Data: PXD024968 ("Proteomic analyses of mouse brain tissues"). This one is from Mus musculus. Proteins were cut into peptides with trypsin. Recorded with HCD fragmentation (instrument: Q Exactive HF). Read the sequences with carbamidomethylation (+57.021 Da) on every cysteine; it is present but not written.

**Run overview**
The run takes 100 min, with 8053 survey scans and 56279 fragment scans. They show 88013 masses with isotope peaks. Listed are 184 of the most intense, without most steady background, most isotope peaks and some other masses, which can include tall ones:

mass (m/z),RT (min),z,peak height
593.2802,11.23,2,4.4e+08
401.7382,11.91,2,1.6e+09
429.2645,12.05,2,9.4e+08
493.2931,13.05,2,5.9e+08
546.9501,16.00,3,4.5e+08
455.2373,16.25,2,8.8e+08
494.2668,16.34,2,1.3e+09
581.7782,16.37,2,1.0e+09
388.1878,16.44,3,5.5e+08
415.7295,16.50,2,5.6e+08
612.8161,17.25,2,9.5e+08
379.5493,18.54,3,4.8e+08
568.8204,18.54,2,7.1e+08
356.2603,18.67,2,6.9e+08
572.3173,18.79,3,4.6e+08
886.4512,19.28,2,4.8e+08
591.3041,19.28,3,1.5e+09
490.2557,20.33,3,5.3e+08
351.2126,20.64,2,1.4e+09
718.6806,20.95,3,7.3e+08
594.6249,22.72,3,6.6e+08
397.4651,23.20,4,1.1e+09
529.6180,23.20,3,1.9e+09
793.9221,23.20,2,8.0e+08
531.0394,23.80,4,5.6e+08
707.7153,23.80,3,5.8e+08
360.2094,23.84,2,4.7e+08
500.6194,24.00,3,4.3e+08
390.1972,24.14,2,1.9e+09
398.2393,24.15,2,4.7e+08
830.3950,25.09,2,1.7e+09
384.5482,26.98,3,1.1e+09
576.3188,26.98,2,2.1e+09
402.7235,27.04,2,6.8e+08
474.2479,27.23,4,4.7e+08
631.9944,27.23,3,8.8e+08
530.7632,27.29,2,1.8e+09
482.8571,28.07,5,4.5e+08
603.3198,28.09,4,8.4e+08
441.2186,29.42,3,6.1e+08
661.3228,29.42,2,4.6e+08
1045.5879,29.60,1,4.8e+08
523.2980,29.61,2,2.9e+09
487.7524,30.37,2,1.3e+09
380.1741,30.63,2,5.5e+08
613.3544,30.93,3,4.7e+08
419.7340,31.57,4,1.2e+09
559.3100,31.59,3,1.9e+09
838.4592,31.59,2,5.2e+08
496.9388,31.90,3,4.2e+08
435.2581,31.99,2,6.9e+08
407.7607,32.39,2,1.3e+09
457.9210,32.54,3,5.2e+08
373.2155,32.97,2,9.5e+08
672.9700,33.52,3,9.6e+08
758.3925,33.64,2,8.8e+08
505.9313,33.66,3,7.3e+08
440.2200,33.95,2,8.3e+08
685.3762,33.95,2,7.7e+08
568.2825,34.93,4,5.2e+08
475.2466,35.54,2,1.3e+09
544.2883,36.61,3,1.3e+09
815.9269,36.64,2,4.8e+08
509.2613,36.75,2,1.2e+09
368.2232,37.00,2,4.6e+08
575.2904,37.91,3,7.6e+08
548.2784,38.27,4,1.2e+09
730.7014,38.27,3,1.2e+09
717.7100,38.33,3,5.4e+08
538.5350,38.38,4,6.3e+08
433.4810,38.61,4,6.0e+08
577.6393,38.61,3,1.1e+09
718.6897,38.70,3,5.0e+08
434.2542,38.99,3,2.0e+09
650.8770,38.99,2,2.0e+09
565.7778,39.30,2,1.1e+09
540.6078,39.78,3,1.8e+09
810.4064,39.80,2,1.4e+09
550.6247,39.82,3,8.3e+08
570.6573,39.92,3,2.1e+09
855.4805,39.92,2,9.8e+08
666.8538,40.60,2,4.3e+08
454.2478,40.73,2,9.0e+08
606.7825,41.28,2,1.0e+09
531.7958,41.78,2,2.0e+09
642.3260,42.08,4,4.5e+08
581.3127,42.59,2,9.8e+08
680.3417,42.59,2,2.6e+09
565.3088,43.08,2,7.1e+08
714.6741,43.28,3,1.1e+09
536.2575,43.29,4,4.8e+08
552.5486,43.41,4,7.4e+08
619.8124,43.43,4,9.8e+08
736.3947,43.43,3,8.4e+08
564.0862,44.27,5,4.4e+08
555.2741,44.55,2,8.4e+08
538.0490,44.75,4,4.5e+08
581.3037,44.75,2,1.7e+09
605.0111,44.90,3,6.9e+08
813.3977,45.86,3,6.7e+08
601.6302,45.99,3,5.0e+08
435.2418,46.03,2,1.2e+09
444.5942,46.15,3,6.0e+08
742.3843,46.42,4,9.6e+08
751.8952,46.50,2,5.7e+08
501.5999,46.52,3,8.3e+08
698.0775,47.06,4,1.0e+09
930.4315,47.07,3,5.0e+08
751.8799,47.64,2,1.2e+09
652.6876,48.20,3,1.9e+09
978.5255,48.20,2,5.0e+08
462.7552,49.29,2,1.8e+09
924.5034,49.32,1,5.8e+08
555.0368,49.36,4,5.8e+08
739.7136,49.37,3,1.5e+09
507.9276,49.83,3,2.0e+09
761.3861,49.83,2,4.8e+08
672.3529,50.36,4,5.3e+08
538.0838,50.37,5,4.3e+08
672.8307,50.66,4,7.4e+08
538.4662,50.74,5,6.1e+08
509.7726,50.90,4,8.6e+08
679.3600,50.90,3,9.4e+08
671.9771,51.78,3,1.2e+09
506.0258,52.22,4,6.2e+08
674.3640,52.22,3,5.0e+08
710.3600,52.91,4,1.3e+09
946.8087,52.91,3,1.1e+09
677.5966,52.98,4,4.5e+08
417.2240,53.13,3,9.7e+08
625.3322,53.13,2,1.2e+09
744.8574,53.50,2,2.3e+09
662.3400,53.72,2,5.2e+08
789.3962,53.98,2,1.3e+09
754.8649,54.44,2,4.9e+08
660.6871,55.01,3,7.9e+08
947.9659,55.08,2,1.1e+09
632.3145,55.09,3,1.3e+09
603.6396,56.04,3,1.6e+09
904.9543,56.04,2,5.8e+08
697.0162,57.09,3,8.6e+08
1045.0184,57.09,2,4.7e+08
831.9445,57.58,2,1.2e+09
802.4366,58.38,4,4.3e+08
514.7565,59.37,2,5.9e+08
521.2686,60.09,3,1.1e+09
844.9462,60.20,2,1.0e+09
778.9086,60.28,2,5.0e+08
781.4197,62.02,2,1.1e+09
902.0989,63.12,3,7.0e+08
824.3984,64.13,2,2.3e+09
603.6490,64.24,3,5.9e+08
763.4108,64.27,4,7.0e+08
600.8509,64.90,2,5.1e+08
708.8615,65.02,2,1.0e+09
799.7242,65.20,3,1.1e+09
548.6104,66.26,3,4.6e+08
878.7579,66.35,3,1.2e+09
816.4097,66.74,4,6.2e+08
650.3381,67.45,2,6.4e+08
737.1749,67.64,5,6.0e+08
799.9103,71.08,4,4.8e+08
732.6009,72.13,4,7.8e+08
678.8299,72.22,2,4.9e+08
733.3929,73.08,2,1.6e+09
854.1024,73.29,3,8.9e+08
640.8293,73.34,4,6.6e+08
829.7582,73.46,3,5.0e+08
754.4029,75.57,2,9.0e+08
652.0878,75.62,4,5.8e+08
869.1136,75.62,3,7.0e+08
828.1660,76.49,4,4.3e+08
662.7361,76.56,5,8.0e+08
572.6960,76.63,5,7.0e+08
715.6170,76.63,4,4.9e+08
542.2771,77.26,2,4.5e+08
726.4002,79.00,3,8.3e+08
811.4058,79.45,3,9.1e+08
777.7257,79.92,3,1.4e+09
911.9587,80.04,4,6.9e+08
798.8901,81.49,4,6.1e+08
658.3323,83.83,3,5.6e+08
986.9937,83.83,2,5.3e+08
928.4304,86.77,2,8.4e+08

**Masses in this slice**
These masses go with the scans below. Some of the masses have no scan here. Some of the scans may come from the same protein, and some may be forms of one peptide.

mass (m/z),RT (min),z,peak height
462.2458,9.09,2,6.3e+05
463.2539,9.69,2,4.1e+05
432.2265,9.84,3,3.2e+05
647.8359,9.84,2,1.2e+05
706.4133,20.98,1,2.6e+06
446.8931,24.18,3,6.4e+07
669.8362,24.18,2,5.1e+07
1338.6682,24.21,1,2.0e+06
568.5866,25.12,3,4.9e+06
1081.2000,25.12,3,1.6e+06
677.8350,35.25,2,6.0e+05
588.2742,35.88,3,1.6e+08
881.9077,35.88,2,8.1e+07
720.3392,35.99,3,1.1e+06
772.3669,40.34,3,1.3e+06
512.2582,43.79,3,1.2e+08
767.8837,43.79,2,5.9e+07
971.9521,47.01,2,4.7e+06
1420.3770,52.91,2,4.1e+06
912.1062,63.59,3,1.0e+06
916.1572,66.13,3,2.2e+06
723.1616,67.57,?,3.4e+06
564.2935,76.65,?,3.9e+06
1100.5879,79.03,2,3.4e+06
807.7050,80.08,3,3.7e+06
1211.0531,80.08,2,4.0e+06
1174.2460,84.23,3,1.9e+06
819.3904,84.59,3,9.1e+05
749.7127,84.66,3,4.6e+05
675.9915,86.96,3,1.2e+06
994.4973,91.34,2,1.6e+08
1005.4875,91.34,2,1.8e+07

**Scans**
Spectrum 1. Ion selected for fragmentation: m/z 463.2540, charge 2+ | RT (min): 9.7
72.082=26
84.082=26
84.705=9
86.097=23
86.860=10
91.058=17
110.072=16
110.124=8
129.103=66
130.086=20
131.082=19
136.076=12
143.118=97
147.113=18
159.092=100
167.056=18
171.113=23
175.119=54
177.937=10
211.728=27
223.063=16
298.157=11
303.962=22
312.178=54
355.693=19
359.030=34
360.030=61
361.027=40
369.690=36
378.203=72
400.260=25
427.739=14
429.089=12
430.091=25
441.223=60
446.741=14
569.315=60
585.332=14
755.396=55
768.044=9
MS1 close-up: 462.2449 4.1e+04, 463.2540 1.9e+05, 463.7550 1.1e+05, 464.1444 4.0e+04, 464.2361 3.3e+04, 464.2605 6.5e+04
Rank 1: AVWKEHR [0.99]
Source protein: Pre-B-cell leukemia transcription factor-interacting protein 1 (Pbxip1, Q3TVI8)
Peak labels: 72.08 is imm. V | 84.08 is imm. K-NH3 | 110.07 is imm. H | 143.12 is a2 | 159.09 is imm. W | 171.11 is b2 | 175.12 is y1 | 312.18 is y2 | 369.69 is y5-NH3++ | 378.20 is y5++ | 427.74 is y6++ | 441.22 is y3 | 569.32 is y4 | 755.40 is y5

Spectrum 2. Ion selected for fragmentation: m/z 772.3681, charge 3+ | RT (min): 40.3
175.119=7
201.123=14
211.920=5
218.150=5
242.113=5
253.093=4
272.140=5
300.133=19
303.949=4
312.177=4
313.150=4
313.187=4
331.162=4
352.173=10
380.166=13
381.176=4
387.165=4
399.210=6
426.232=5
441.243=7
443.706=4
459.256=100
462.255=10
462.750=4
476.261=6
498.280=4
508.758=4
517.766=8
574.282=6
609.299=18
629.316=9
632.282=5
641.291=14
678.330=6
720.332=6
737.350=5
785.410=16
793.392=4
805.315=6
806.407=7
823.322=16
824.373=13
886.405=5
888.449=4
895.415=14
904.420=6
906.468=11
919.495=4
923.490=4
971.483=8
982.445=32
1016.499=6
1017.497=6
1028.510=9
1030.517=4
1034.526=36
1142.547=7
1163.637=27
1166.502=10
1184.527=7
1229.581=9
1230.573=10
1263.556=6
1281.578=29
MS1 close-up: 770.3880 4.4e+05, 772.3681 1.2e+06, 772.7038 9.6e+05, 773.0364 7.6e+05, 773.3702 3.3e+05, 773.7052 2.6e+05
Rank 1: DIKHDPSLQPW[Oxidation]SASYDPGSAK [0.75]
Source protein: Carbonic anhydrase 3 (Ca3, P16015), if the peptide is right
Peak labels: 201.12 is a2 | 218.15 is y2 | 242.11 is internal PGS | 253.09 is internal HD | 272.14 is internal PW[Oxidation]-CO | 300.13 is internal PW[Oxidation] | 313.15 is internal PGSA | 387.17 is internal PW[Oxidation]S | 426.23 is internal PSLQ | 441.24 is y5-H2O | 459.26 is y5 | 476.26 is b4-H2O | 508.76 is b9-H2O++ | 517.77 is b9++ | 574.28 is y6 | 609.30 is b5 | 632.28 is y12-H2O++ | 641.29 is y12++ | 737.35 is y7 | 824.37 is y8 | 888.45 is b8-H2O | 895.42 is y9 | 906.47 is b8 | 982.45 is y10 | 1017.50 is b9-NH3 | 1034.53 is b9 | 1166.50 is y11-H2O | 1184.53 is y11 | 1263.56 is y12-H2O | 1281.58 is y12

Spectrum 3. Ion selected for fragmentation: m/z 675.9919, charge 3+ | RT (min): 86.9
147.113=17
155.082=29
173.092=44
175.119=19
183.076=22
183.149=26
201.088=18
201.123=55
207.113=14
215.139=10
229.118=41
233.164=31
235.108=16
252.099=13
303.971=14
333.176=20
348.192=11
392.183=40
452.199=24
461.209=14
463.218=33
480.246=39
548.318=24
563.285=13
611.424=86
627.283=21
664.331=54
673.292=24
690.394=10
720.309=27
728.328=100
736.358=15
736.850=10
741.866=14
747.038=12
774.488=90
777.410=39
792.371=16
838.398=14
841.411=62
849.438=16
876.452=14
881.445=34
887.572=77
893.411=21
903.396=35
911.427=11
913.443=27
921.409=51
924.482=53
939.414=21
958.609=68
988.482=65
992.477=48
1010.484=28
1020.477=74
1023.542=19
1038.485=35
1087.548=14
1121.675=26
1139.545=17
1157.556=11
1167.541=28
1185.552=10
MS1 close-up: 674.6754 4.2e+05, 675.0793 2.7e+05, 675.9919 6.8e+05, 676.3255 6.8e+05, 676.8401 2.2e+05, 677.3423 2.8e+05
Rank 1: no peptide assigned

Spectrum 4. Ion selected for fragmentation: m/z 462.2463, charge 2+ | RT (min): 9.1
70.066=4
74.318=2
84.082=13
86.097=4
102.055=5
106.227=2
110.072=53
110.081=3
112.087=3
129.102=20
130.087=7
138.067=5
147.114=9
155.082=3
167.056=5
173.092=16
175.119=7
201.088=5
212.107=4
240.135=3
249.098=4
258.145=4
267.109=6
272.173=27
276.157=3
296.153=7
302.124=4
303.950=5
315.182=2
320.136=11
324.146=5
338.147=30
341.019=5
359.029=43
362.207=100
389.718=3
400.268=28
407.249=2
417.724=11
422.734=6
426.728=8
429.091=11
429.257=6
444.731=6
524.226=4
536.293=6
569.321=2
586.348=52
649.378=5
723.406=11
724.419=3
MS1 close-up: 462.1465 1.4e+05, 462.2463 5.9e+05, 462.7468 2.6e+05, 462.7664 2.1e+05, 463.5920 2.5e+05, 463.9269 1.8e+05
Rank 1: AEHWKPR [0.99]
Source protein: Pre-B-cell leukemia transcription factor-interacting protein 1 (Pbxip1, Q3TVI8)
Peak labels: 70.07 is imm. P | 84.08 is imm. K-NH3 | 102.06 is imm. E | 110.07 is imm. H | 112.09 is imm. R-NH3 | 173.09 is a2 | 175.12 is y1 | 201.09 is b2 | 249.10 is internal EH-H2O | 267.11 is internal EH | 272.17 is y2 | 296.15 is internal HW-CO | 315.18 is internal WK | 320.14 is b3-H2O | 324.15 is internal HW | 338.15 is b3 | 362.21 is y5++ | 400.27 is y3 | 417.72 is y6-H2O++ | 426.73 is y6++ | 524.23 is b4 | 569.32 is y4-NH3 | 586.35 is y4 | 723.41 is y5

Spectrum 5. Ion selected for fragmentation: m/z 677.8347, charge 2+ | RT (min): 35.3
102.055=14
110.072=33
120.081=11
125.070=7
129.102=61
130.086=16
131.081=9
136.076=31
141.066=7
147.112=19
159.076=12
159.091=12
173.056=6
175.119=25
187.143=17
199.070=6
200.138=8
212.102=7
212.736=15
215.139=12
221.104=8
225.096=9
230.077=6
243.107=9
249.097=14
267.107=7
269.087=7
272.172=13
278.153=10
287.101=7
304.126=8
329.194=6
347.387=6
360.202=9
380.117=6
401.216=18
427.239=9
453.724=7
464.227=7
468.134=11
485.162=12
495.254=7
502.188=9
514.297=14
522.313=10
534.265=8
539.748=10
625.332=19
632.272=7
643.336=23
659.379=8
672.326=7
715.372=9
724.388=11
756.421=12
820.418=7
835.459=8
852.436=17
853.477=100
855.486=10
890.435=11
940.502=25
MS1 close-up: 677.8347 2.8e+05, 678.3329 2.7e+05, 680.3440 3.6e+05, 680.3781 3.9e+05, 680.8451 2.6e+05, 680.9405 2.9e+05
Rank 1: GDNQSPIELH[Oxidation]TK [0.75]
Source protein: Carbonic anhydrase 3 (Ca3, P16015), if the peptide is right
Peak labels: 102.06 is imm. E | 110.07 is imm. H | 129.10 is y1-H2O | 130.09 is y1-NH3 | 147.11 is y1 | 173.06 is b2 | 269.09 is b3-H2O | 287.10 is b3 | 401.22 is y3 | 427.24 is y7++ | 485.16 is b5-NH3 | 502.19 is b5 | 514.30 is y4 | 625.33 is y5-H2O | 643.34 is y5 | 756.42 is y6 | 835.46 is y7-H2O | 853.48 is y7 | 940.50 is y8

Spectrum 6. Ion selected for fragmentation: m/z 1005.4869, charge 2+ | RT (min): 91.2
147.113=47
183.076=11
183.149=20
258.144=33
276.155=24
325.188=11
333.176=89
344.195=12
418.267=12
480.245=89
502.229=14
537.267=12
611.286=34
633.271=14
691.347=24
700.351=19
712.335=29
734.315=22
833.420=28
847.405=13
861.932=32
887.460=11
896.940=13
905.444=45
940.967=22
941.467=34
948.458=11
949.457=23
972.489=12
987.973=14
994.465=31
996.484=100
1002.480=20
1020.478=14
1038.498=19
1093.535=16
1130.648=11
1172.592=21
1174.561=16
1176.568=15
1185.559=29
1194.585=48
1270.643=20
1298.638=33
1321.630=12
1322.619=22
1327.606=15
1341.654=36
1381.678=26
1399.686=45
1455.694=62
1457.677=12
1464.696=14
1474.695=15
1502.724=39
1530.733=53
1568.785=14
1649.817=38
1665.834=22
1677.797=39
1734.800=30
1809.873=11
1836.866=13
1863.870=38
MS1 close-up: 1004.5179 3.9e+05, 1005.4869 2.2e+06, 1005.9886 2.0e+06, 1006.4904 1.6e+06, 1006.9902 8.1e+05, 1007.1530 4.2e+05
Rank 1: no reliable match

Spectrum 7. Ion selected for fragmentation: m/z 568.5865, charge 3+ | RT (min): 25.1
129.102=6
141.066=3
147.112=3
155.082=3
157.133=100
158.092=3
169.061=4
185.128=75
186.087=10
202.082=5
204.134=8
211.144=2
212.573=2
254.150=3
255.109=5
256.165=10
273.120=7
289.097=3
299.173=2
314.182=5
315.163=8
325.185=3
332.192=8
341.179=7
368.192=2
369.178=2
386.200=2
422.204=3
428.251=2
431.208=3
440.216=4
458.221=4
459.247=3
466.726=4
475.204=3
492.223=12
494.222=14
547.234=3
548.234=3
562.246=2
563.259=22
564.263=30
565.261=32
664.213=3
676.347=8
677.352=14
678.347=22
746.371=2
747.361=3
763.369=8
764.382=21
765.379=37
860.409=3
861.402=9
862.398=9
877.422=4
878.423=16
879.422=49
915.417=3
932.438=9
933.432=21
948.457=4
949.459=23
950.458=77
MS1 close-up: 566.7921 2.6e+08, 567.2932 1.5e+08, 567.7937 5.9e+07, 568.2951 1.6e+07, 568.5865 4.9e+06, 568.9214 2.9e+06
Rank 1: KEYDSDSNSSVMDVK [0.50]
Source protein: POTE ankyrin domain family member 1 (Potefam1, A0A8V5KX55), if the peptide is right
Peak labels: 129.10 is y1-H2O | 147.11 is y1 | 431.21 is y8-H2O++ | 440.22 is y8++ | 678.35 is y6 | 747.36 is y7-H2O | 765.38 is y7 | 862.40 is y8-NH3 | 879.42 is y8

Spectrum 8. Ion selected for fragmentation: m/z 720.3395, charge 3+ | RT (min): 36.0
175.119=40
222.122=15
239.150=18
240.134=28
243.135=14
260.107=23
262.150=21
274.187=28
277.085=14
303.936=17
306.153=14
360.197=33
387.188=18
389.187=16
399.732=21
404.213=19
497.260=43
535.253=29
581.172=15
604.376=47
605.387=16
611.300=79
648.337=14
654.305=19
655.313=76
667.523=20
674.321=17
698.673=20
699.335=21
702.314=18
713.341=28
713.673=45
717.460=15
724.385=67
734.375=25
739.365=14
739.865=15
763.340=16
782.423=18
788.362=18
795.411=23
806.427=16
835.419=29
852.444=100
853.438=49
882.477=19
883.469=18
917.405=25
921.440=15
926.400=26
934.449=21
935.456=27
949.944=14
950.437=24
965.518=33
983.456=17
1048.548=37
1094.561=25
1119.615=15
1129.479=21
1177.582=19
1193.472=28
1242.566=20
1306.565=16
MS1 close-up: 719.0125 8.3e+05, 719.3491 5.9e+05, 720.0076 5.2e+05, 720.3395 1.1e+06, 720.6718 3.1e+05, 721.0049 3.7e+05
Rank 1: unassigned
Some peaks fit a peptide that may have been co-isolated: KMEGDLNEM[Oxidation]EIQLNHANR [z=3] - 175.12 is y1 | 360.20 is y3 | 389.19 is b3 | 497.26 is y4 | 611.30 is y5 | 674.32 is b6 | 724.39 is y6 | 788.36 is b7 | 852.44 is y7 | 917.41 is b8 | 1306.57 is b11

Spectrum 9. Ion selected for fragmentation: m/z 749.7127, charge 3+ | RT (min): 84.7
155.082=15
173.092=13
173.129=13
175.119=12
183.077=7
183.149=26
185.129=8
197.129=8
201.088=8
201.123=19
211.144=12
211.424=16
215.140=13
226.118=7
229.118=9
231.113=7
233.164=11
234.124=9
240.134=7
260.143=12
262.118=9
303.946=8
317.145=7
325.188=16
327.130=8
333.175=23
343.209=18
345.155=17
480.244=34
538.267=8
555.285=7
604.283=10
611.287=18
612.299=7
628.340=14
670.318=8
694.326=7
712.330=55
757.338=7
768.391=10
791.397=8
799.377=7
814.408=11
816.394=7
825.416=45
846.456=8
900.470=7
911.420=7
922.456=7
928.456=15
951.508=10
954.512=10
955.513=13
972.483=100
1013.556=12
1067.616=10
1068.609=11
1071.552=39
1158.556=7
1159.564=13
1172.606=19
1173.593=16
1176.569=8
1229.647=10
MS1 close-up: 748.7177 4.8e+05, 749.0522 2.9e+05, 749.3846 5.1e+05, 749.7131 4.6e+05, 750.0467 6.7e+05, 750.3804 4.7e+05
Rank 1: MKEASGPINFTVFLTMFGEK [0.99]
Source protein: Myosin regulatory light chain 11 (Myl11, P97457)
Peak labels: 155.08 is internal GP | 173.09 is internal EA-CO | 173.13 is internal TV-CO | 183.08 is internal EA-H2O | 183.15 is internal PI-CO | 197.13 is internal LT-H2O | 201.09 is internal EA | 201.12 is internal TV | 211.14 is internal PI | 215.14 is internal LT | 234.12 is internal NF-CO | 260.14 is b2 | 262.12 is internal NF | 325.19 is internal PIN | 333.18 is y3 | 480.24 is y4 | 538.27 is b10++ | 604.28 is b6 | 611.29 is y5 | 694.33 is y6-H2O | 712.33 is y6 | 768.39 is b14++ | 814.41 is b8 | 825.42 is y7 | 911.42 is b9-NH3 | 928.46 is b9 | 972.48 is y8 | 1071.55 is y9 | 1158.56 is b11-H2O | 1172.61 is y10 | 1176.57 is b11

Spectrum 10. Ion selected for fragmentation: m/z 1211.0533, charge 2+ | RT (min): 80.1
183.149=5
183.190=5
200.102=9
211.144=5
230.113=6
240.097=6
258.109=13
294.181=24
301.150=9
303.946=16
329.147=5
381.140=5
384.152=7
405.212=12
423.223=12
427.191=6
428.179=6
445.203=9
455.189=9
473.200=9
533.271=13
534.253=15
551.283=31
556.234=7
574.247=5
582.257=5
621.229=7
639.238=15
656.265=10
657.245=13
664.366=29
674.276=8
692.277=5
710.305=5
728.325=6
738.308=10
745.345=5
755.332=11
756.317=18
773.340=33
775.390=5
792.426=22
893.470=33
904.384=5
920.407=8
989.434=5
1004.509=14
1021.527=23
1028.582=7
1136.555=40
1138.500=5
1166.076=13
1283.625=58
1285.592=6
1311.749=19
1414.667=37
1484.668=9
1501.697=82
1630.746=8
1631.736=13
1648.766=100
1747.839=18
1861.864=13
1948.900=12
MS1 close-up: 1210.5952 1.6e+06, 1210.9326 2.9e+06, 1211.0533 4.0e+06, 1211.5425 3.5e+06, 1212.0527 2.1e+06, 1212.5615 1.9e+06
Rank 1: AGAEGSSNVFSMFDQTQIQEFK [0.99]
Source protein: Myosin regulatory light chain 11 (Myl11, P97457)
Peak labels: 200.10 is b3 | 230.11 is internal QT | 240.10 is internal QE-H2O | 258.11 is internal QE | 294.18 is y2 | 301.15 is a4 | 329.15 is b4 | 405.21 is y3-H2O | 423.22 is y3 | 445.20 is a6 | 455.19 is b6-H2O | 473.20 is b6 | 533.27 is y4-H2O | 534.25 is y4-NH3 | 551.28 is y4 | 656.27 is b8-H2O | 657.25 is b8-NH3 | 664.37 is y5 | 674.28 is b8 | 745.35 is a9 | 755.33 is b9-H2O | 756.32 is b9-NH3 | 773.34 is b9 | 775.39 is y6-NH3 | 792.43 is y6 | 893.47 is y7 | 920.41 is b10 | 989.43 is b11-H2O | 1004.51 is y8-NH3 | 1021.53 is y8 | 1136.56 is y9 | 1138.50 is b12 | 1283.63 is y10 | 1414.67 is y11 | 1484.67 is y12-NH3 | 1501.70 is y12 | 1630.75 is y13-H2O | 1631.74 is y13-NH3 | 1648.77 is y13 | 1747.84 is y14 | 1861.86 is y15 | 1948.90 is y16

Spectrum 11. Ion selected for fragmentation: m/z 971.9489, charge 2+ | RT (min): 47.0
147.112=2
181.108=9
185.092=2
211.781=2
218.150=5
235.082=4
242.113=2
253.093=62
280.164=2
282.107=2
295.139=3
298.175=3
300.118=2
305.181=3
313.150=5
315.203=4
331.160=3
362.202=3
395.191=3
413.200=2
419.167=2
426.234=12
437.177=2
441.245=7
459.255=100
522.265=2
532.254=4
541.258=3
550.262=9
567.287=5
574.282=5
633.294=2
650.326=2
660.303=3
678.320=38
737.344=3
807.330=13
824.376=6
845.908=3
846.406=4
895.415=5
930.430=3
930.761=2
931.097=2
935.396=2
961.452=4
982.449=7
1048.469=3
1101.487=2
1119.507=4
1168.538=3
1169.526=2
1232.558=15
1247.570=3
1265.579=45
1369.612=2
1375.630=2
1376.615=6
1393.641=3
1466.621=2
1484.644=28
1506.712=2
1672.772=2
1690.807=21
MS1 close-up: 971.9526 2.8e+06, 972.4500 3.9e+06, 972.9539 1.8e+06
Rank 1: HDPSLQPWSASYDPGSAK [0.99]
Source protein: Carbonic anhydrase 3 (Ca3, P16015)
Peak labels: 147.11 is y1 | 185.09 is internal PS | 218.15 is y2 | 235.08 is b2-H2O | 242.11 is internal PGS | 253.09 is b2 | 280.16 is internal PSL-H2O | 282.11 is internal DPS-H2O | 298.18 is internal PSL | 300.12 is internal DPS | 305.18 is y3 | 313.15 is internal PGSA | 362.20 is y4 | 413.20 is internal DPSL | 419.17 is b4-H2O | 426.23 is internal PSLQ | 437.18 is b4 | 441.25 is y5-H2O | 459.26 is y5 | 522.27 is a5 | 532.25 is b5-H2O | 550.26 is b5 | 574.28 is y6 | 633.29 is y12++ | 650.33 is a6 | 660.30 is b6-H2O | 678.32 is b6 | 737.34 is y7 | 824.38 is y8 | 845.91 is y16++ | 846.41 is y16++ 13C | 895.42 is y9 | 961.45 is b8 | 982.45 is y10 | 1247.57 is y12-H2O | 1265.58 is y12 | 1369.61 is b12 | 1375.63 is y13-H2O | 1376.62 is y13-NH3 | 1393.64 is y13 | 1466.62 is b13-H2O | 1484.64 is b13 | 1506.71 is y14 | 1690.81 is y16

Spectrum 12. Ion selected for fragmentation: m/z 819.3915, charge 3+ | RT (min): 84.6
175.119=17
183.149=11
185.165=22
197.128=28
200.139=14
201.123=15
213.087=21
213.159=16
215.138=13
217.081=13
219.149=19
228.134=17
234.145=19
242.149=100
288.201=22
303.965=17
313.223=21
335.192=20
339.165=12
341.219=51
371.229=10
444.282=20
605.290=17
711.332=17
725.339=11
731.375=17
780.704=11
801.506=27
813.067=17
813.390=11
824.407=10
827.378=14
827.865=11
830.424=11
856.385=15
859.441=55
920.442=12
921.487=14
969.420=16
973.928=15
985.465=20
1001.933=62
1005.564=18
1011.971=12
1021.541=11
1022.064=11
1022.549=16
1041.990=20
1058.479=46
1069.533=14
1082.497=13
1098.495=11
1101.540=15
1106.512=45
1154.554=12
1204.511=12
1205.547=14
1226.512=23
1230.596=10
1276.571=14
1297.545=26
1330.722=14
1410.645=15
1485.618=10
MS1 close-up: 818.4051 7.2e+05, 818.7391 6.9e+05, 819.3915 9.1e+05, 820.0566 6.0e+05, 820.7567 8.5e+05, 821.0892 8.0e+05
Rank 1: unknown

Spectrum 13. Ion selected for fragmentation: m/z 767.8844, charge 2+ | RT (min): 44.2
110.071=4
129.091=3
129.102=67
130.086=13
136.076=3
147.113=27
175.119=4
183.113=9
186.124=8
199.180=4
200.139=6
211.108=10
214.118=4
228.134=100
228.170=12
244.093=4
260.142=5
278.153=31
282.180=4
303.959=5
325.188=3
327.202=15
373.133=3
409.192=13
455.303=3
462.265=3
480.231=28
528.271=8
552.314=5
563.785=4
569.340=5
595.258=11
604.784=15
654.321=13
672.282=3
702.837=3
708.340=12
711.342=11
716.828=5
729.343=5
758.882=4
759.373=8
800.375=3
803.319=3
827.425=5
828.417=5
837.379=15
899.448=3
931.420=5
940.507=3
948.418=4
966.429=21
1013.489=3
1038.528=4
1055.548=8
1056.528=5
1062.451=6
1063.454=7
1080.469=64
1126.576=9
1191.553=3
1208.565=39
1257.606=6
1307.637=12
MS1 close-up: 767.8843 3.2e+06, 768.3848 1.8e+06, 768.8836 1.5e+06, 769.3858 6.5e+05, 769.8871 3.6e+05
Rank 1: LNVKNEELDAMMK [0.99]
Source protein: Myosin regulatory light chain 11 (Myl11, P97457)
Peak labels: 129.10 is y1-H2O | 130.09 is y1-NH3 | 147.11 is y1 | 186.12 is internal NV-CO | 200.14 is a2 | 211.11 is b2-NH3 | 214.12 is internal NV | 228.13 is b2 | 228.17 is internal VK | 244.09 is internal NE | 260.14 is y2-H2O | 278.15 is y2 | 327.20 is b3 | 373.13 is internal NEE | 409.19 is y3 | 480.23 is y4 | 528.27 is b9++ | 552.31 is b5-NH3 | 563.79 is b10++ | 569.34 is b5 | 595.26 is y5 | 604.78 is y10++ | 654.32 is y11++ | 708.34 is y6 | 711.34 is y12++ | 758.88 is precursor-H2O++ | 759.37 is precursor-NH3++ | 827.43 is b7 | 837.38 is y7 | 940.51 is b8 | 948.42 is y8-H2O | 966.43 is y8 | 1062.45 is y9-H2O | 1063.45 is y9-H2O 13C | 1080.47 is y9 | 1126.58 is b10 | 1208.57 is y10 | 1257.61 is b11 | 1307.64 is y11

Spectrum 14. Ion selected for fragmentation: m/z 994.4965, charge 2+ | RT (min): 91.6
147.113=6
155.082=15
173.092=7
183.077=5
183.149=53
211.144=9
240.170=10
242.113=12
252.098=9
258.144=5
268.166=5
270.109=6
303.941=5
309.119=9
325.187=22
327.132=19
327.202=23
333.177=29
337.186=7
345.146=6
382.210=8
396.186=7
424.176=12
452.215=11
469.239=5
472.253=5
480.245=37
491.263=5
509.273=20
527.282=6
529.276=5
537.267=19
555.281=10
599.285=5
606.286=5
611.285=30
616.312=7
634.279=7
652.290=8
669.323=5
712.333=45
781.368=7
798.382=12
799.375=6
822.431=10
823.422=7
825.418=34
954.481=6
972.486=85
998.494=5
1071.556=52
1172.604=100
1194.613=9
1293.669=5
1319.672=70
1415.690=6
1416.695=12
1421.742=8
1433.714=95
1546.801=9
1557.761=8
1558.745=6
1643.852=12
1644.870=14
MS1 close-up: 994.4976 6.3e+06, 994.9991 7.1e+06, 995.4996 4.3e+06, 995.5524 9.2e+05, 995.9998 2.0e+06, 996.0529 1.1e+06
Against scan 9, this peptide measures about 259.14 Da lighter. The peaks in common include that scan's y3, y4, y5, y6, y7, y8, y9 and y10. Moved by the same mass: that scan's b8 to 555.28 (b6 here), b9 to 669.32 (b7 here).
Rank 1: EASGPINFTVFLTMFGEK [0.99]
Source protein: Myosin regulatory light chain 11 (Myl11, P97457)
Peak labels: 147.11 is y1 | 155.08 is internal GP | 173.09 is a2 | 183.08 is b2-H2O | 183.15 is internal PI-CO | 211.14 is internal PI | 242.11 is internal SGP | 258.14 is y2-H2O | 268.17 is internal GPI | 270.11 is b3-H2O | 325.19 is internal PIN | 327.13 is b4-H2O | 333.18 is y3 | 382.21 is internal GPIN | 472.25 is internal PINF | 480.25 is y4 | 527.28 is y9-H2O++ | 537.27 is b6-H2O | 555.28 is b6 | 611.29 is y5 | 652.29 is b7-NH3 | 669.32 is b7 | 712.33 is y6 | 798.38 is b8-H2O | 822.43 is y14++ | 825.42 is y7 | 954.48 is y8-H2O | 972.49 is y8 | 998.49 is b10-H2O | 1071.56 is y9 | 1172.60 is y10 | 1319.67 is y11 | 1416.70 is y12-NH3 | 1433.71 is y12 | 1546.80 is y13 | 1643.85 is y14

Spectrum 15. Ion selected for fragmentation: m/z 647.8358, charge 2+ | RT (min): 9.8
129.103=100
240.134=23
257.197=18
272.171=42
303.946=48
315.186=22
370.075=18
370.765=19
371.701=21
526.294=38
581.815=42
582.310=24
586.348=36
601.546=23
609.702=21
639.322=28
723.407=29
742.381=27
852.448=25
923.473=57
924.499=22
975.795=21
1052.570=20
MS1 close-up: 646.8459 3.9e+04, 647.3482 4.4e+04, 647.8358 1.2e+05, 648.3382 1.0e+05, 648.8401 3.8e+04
Compared with scan 4, this peptide measures about 371.18 Da heavier. The peaks in common include scan 4's y2, y4 and y5.
Rank 1: DQKAEHWKPR [0.99]
Source protein: Pre-B-cell leukemia transcription factor-interacting protein 1 (Pbxip1, Q3TVI8)
Peak labels: 272.17 is y2 | 526.29 is y8++ | 581.82 is y9-NH3++ | 586.35 is y4 | 639.32 is precursor-NH3++ | 723.41 is y5 | 852.45 is y6 | 923.47 is y7

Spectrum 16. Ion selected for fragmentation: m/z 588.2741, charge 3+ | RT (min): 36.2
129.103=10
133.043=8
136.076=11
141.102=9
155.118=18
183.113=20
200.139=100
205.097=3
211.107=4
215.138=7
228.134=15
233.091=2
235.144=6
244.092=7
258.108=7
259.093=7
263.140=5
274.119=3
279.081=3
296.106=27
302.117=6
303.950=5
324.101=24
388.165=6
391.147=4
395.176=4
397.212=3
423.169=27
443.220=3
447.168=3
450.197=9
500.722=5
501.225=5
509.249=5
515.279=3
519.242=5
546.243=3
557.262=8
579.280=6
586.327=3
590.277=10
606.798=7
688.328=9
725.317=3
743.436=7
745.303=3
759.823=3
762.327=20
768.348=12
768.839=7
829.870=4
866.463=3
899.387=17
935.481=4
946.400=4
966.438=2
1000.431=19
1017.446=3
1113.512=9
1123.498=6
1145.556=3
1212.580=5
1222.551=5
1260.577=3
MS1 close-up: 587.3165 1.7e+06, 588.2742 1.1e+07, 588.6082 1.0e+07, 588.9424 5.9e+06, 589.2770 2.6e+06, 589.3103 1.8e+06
Rank 1: NICYVITHGDAKDQE [0.99]
Source protein: Myosin regulatory light chain 11 (Myl11, P97457)
Peak labels: 133.04 is imm. C(cam) | 136.08 is imm. Y | 200.14 is a2 | 211.11 is b2-NH3 | 215.14 is internal IT | 228.13 is b2 | 235.14 is internal YV-CO | 244.09 is internal DQ | 258.11 is y2-H2O | 259.09 is y2-NH3 | 263.14 is internal YV | 296.11 is internal CY-CO | 324.10 is internal CY | 388.17 is b3 | 391.15 is y3 | 423.17 is internal CYV | 450.20 is y8++ | 500.72 is y9++ | 501.23 is y9++ 13C | 519.24 is y4 | 557.26 is y10++ | 590.28 is y5 | 606.80 is y11++ | 688.33 is y12++ | 745.30 is y7-NH3 | 759.82 is y13-NH3++ | 762.33 is y7 | 768.35 is y13++ | 899.39 is y8 | 1000.43 is y9 | 1113.51 is y10 | 1212.58 is y11

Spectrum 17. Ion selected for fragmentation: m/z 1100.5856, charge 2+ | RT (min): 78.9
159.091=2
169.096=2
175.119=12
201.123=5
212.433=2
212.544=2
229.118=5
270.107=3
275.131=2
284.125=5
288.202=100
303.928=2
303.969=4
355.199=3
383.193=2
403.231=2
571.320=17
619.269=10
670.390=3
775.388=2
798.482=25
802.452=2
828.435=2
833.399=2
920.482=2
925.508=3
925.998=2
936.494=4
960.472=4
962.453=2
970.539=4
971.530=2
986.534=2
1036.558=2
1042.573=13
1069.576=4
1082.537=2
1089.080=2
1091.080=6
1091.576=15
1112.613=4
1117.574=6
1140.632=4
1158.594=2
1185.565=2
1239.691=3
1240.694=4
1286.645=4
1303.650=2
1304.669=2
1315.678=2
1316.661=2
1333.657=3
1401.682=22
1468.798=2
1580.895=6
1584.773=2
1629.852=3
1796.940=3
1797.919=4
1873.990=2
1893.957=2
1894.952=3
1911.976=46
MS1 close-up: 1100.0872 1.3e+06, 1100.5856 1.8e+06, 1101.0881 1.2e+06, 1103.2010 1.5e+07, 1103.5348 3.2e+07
Rank 1: unassigned

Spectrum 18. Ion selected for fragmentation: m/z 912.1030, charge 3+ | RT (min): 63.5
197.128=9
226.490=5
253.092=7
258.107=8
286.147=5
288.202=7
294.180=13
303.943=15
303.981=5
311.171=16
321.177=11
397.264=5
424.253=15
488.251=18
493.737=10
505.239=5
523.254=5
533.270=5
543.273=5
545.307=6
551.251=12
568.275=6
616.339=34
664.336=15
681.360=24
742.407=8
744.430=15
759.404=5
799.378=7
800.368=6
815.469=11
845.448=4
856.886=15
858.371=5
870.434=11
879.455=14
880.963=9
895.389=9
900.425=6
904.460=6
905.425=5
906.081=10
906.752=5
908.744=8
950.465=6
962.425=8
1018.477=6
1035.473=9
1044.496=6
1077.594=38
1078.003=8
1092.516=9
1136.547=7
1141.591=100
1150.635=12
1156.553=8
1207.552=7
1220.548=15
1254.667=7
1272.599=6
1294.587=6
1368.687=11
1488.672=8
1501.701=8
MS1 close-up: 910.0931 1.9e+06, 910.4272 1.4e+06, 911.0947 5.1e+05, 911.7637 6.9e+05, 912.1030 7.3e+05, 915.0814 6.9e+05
Rank 1: RRAGAEGSSNVFSMFDQTQIQEFK picked at isotope +1 [0.85]
Source protein: Myosin regulatory light chain 11 (Myl11, P97457)
Peak labels: 294.18 is y2 | 321.18 is b6++ | 493.74 is b10++ | 533.27 is y4-H2O | 543.27 is b11++ | 799.38 is b15++ | 856.89 is b16++ | 906.08 is precursor-NH3+++ | 962.43 is b18-H2O++ | 1018.48 is y17++ | 1035.47 is b19++ | 1136.55 is y9 | 1220.55 is b22++ | 1501.70 is y12

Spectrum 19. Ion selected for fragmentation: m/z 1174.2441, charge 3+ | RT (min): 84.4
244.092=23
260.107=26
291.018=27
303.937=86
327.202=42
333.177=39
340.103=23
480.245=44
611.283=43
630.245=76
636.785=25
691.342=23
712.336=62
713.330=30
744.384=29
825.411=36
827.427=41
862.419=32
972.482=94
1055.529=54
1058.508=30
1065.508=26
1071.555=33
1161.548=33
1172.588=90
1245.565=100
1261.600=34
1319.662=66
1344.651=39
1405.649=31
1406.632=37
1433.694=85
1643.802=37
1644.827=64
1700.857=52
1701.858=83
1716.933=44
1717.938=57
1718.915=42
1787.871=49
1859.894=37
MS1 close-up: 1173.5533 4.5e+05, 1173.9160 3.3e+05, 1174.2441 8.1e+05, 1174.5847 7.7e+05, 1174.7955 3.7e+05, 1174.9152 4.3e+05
Rank 1: LNVKNEELDAM[Oxidation]MKEASGPINFTVFLTMFGEK picked at isotope +1 [0.50]; LNVKNEELDAMM[Oxidation]KEASGPINFTVFLTMFGEK picked at isotope +1 [0.40]
Positional isomers that this scan does not fully resolve.
Source protein: Myosin regulatory light chain 11 (Myl11, P97457)
Peak labels (top candidate): 244.09 is internal NE | 327.20 is b3 | 333.18 is y3 | 480.25 is y4 | 611.28 is y5 | 712.34 is y6 | 825.41 is y7 | 827.43 is b7 | 972.48 is y8 | 1055.53 is b9 | 1071.56 is y9 | 1172.59 is y10 | 1319.66 is y11 | 1433.69 is y12 | 1643.80 is b14-H2O | 1700.86 is y15 | 1701.86 is y15 13C | 1787.87 is y16

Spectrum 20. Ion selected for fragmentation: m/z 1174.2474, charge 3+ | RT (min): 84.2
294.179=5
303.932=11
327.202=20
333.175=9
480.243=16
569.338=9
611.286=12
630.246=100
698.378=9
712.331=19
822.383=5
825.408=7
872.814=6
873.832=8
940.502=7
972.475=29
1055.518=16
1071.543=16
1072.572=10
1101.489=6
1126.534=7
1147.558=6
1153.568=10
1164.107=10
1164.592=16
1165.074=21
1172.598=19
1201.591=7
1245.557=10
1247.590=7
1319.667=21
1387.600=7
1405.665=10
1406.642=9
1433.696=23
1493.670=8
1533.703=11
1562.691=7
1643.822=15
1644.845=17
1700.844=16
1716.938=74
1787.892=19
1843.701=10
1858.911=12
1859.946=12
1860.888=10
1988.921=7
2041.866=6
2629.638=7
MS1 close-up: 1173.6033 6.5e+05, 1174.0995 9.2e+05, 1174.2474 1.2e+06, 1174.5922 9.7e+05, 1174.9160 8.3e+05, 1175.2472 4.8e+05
Rank 1: LNVKNEELDAM[Oxidation]MKEASGPINFTVFLTMFGEK picked at isotope +1 [0.50]; LNVKNEELDAMM[Oxidation]KEASGPINFTVFLTMFGEK picked at isotope +1 [0.50]
Positional isomers that this scan does not fully resolve.
Source protein: Myosin regulatory light chain 11 (Myl11, P97457)
Peak labels (top candidate): 327.20 is b3 | 333.18 is y3 | 480.24 is y4 | 569.34 is b5 | 611.29 is y5 | 698.38 is b6 | 712.33 is y6 | 822.38 is b14-H2O++ | 825.41 is y7 | 940.50 is b8 | 972.48 is y8 | 1055.52 is b9 | 1071.54 is y9 | 1172.60 is y10 | 1319.67 is y11 | 1387.60 is b12-NH3 | 1433.70 is y12 | 1643.82 is y14 | 1700.84 is y15 | 1787.89 is y16 | 1858.91 is y17

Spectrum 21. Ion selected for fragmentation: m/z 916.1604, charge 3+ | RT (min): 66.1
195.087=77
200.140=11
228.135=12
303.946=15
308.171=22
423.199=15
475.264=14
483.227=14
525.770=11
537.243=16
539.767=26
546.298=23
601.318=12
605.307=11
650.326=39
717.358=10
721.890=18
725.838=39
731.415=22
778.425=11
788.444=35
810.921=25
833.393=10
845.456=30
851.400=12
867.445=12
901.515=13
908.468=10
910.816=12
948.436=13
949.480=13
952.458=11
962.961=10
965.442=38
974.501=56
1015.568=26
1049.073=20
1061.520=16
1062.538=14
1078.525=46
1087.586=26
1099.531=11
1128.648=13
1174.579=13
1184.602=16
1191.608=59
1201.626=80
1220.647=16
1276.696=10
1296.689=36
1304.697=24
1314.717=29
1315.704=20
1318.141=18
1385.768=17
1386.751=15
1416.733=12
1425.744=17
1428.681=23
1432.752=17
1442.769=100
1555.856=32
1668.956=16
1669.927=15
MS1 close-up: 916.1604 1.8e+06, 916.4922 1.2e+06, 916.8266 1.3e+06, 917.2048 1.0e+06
Rank 1: GHLDNISNNLLIGAINIENGKANSVR [0.99]
Source protein: Aconitate hydratase, mitochondrial (Aco2, Q99KI0)
Peak labels: 195.09 is b2 | 200.14 is internal KA | 228.14 is internal NI | 308.17 is b3 | 423.20 is b4 | 475.26 is y4 | 483.23 is b9++ | 537.24 is b5 | 539.77 is b10++ | 546.30 is y5 | 601.32 is y11++ | 650.33 is b6 | 721.89 is y14++ | 731.42 is y7 | 778.43 is y15++ | 833.39 is b8-H2O | 845.46 is y8 | 851.40 is b8 | 965.44 is b9 | 974.50 is y9 | 1049.07 is y20++ | 1078.53 is b10 | 1087.59 is y10 | 1174.58 is b11-NH3 | 1184.60 is y11-NH3 | 1191.61 is b11 | 1201.63 is y11 | 1276.70 is y24++ | 1296.69 is y12-H2O | 1304.70 is b12 | 1314.72 is y12 | 1425.74 is y14-NH3 | 1432.75 is b14 | 1442.77 is y14 | 1555.86 is y15 | 1668.96 is y16

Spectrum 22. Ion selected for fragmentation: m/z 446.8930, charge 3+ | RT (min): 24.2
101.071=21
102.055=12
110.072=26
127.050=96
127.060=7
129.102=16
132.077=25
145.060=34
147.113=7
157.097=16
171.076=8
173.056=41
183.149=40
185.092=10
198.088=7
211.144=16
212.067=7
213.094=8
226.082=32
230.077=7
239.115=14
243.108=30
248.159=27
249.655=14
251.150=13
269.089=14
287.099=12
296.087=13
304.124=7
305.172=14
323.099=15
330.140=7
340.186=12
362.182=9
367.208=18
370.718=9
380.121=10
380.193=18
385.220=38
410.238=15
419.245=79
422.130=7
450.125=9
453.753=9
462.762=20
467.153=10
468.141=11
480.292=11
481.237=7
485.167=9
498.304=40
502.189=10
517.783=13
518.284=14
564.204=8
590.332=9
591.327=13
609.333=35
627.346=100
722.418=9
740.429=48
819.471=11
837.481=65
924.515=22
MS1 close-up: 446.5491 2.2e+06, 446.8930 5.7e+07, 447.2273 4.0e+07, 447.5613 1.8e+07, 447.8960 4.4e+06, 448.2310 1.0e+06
Rank 1: GDNQSPIELHTK [0.99]
Source protein: Carbonic anhydrase 3 (Ca3, P16015)
Peak labels: 101.07 is imm. Q | 102.06 is imm. E | 110.07 is imm. H | 129.10 is y1-H2O | 145.06 is a2 | 147.11 is y1 | 157.10 is internal SP-CO | 173.06 is b2 | 183.15 is internal PI-CO | 185.09 is internal SP | 211.14 is internal PI | 230.08 is internal DN | 239.12 is internal HT | 243.11 is internal NQ | 248.16 is y2 | 249.66 is y4++ | 251.15 is internal LH | 269.09 is b3-H2O | 287.10 is b3 | 305.17 is y5-H2O++ | 330.14 is internal NQS | 340.19 is internal PIE | 362.18 is internal ELH-H2O | 367.21 is y3-H2O | 370.72 is y6++ | 380.19 is internal ELH | 385.22 is y3 | 410.24 is y7-H2O++ | 419.25 is y7++ | 453.75 is y8-H2O++ | 462.76 is y8++ | 480.29 is y4-H2O | 481.24 is internal ELHT | 485.17 is b5-NH3 | 498.30 is y4 | 502.19 is b5 | 517.78 is y9-H2O++ | 518.28 is y9-H2O++ 13C | 590.33 is internal PIELH | 609.33 is y5-H2O | 627.35 is y5 | 722.42 is y6-H2O | 740.43 is y6 | 819.47 is y7-H2O | 837.48 is y7 | 924.52 is y8

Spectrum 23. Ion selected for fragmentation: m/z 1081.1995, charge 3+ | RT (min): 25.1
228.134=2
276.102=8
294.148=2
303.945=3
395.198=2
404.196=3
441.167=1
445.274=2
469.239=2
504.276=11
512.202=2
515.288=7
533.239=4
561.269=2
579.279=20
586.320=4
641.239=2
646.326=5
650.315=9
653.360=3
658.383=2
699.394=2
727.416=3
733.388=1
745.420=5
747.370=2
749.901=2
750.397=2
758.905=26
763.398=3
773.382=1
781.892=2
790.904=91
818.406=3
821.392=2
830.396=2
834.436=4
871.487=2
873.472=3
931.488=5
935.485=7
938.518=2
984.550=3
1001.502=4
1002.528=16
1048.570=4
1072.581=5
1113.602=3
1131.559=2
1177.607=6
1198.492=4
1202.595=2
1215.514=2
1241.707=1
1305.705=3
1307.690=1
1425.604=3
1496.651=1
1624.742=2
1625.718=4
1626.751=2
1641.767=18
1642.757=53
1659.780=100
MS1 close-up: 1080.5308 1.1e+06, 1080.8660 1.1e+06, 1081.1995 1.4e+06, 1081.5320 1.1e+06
Rank 1: unknown

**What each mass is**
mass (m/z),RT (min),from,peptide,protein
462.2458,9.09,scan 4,AEHWKPR,Pbxip1
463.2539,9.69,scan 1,AVWKEHR,Pbxip1
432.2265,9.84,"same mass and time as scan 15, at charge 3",DQKAEHWKPR,Pbxip1
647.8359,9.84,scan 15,DQKAEHWKPR,Pbxip1
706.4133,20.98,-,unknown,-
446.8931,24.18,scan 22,GDNQSPIELHTK,Ca3
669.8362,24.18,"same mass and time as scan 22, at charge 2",GDNQSPIELHTK,Ca3
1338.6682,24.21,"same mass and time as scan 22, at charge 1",GDNQSPIELHTK,Ca3
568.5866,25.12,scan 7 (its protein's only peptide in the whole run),KEYDSDSNSSVMDVK (only a guess),"Potefam1, if the peptide is right (rests on one peptide)"
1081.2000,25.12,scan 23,unknown,-
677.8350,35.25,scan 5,GDNQSPIELH[Oxidation]TK (uncertain),"Ca3, if the peptide is right"
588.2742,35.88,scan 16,NICYVITHGDAKDQE,Myl11
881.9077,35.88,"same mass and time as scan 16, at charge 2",NICYVITHGDAKDQE,Myl11
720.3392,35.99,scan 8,unknown,-
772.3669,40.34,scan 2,DIKHDPSLQPW[Oxidation]SASYDPGSAK (uncertain),"Ca3, if the peptide is right"
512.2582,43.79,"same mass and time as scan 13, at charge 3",LNVKNEELDAMMK,Myl11
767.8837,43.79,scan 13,LNVKNEELDAMMK,Myl11
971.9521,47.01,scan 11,HDPSLQPWSASYDPGSAK,Ca3
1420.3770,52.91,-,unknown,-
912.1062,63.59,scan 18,RRAGAEGSSNVFSMFDQTQIQEFK picked at isotope +1,Myl11
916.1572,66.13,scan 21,GHLDNISNNLLIGAINIENGKANSVR,Aco2
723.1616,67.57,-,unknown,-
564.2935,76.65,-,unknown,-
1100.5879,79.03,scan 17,unknown,-
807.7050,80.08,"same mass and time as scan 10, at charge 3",AGAEGSSNVFSMFDQTQIQEFK,Myl11
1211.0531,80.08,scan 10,AGAEGSSNVFSMFDQTQIQEFK,Myl11
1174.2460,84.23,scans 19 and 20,LNVKNEELDAM[Oxidation]MKEASGPINFTVFLTMFGEK picked at isotope +1 (site uncertain),Myl11
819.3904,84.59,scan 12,unknown,-
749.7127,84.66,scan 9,MKEASGPINFTVFLTMFGEK,Myl11
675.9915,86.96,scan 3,unknown,-
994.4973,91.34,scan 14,EASGPINFTVFLTMFGEK,Myl11
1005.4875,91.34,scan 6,unknown,-

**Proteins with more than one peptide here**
- Scans 1, 4 and 15: 3 peptides of Pre-B-cell leukemia transcription factor-interacting protein 1 (Pbxip1, Q3TVI8). These scans cover residues 134-140 and 485-494 of its 727 residues.
- Scans 9, 10, 13, 14, 16, 18, 19 and 20: 7 peptides of Myosin regulatory light chain 11 (Myl11, P97457). These scans cover residues 8-31, 60-90 and 155-169 of its 169 residues.
- Scans 11 and 22: 2 peptides of Carbonic anhydrase 3 (Ca3, P16015). These scans cover residues 25-36 and 40-57 of its 260 residues. Scans 2 and 5 may belong here too.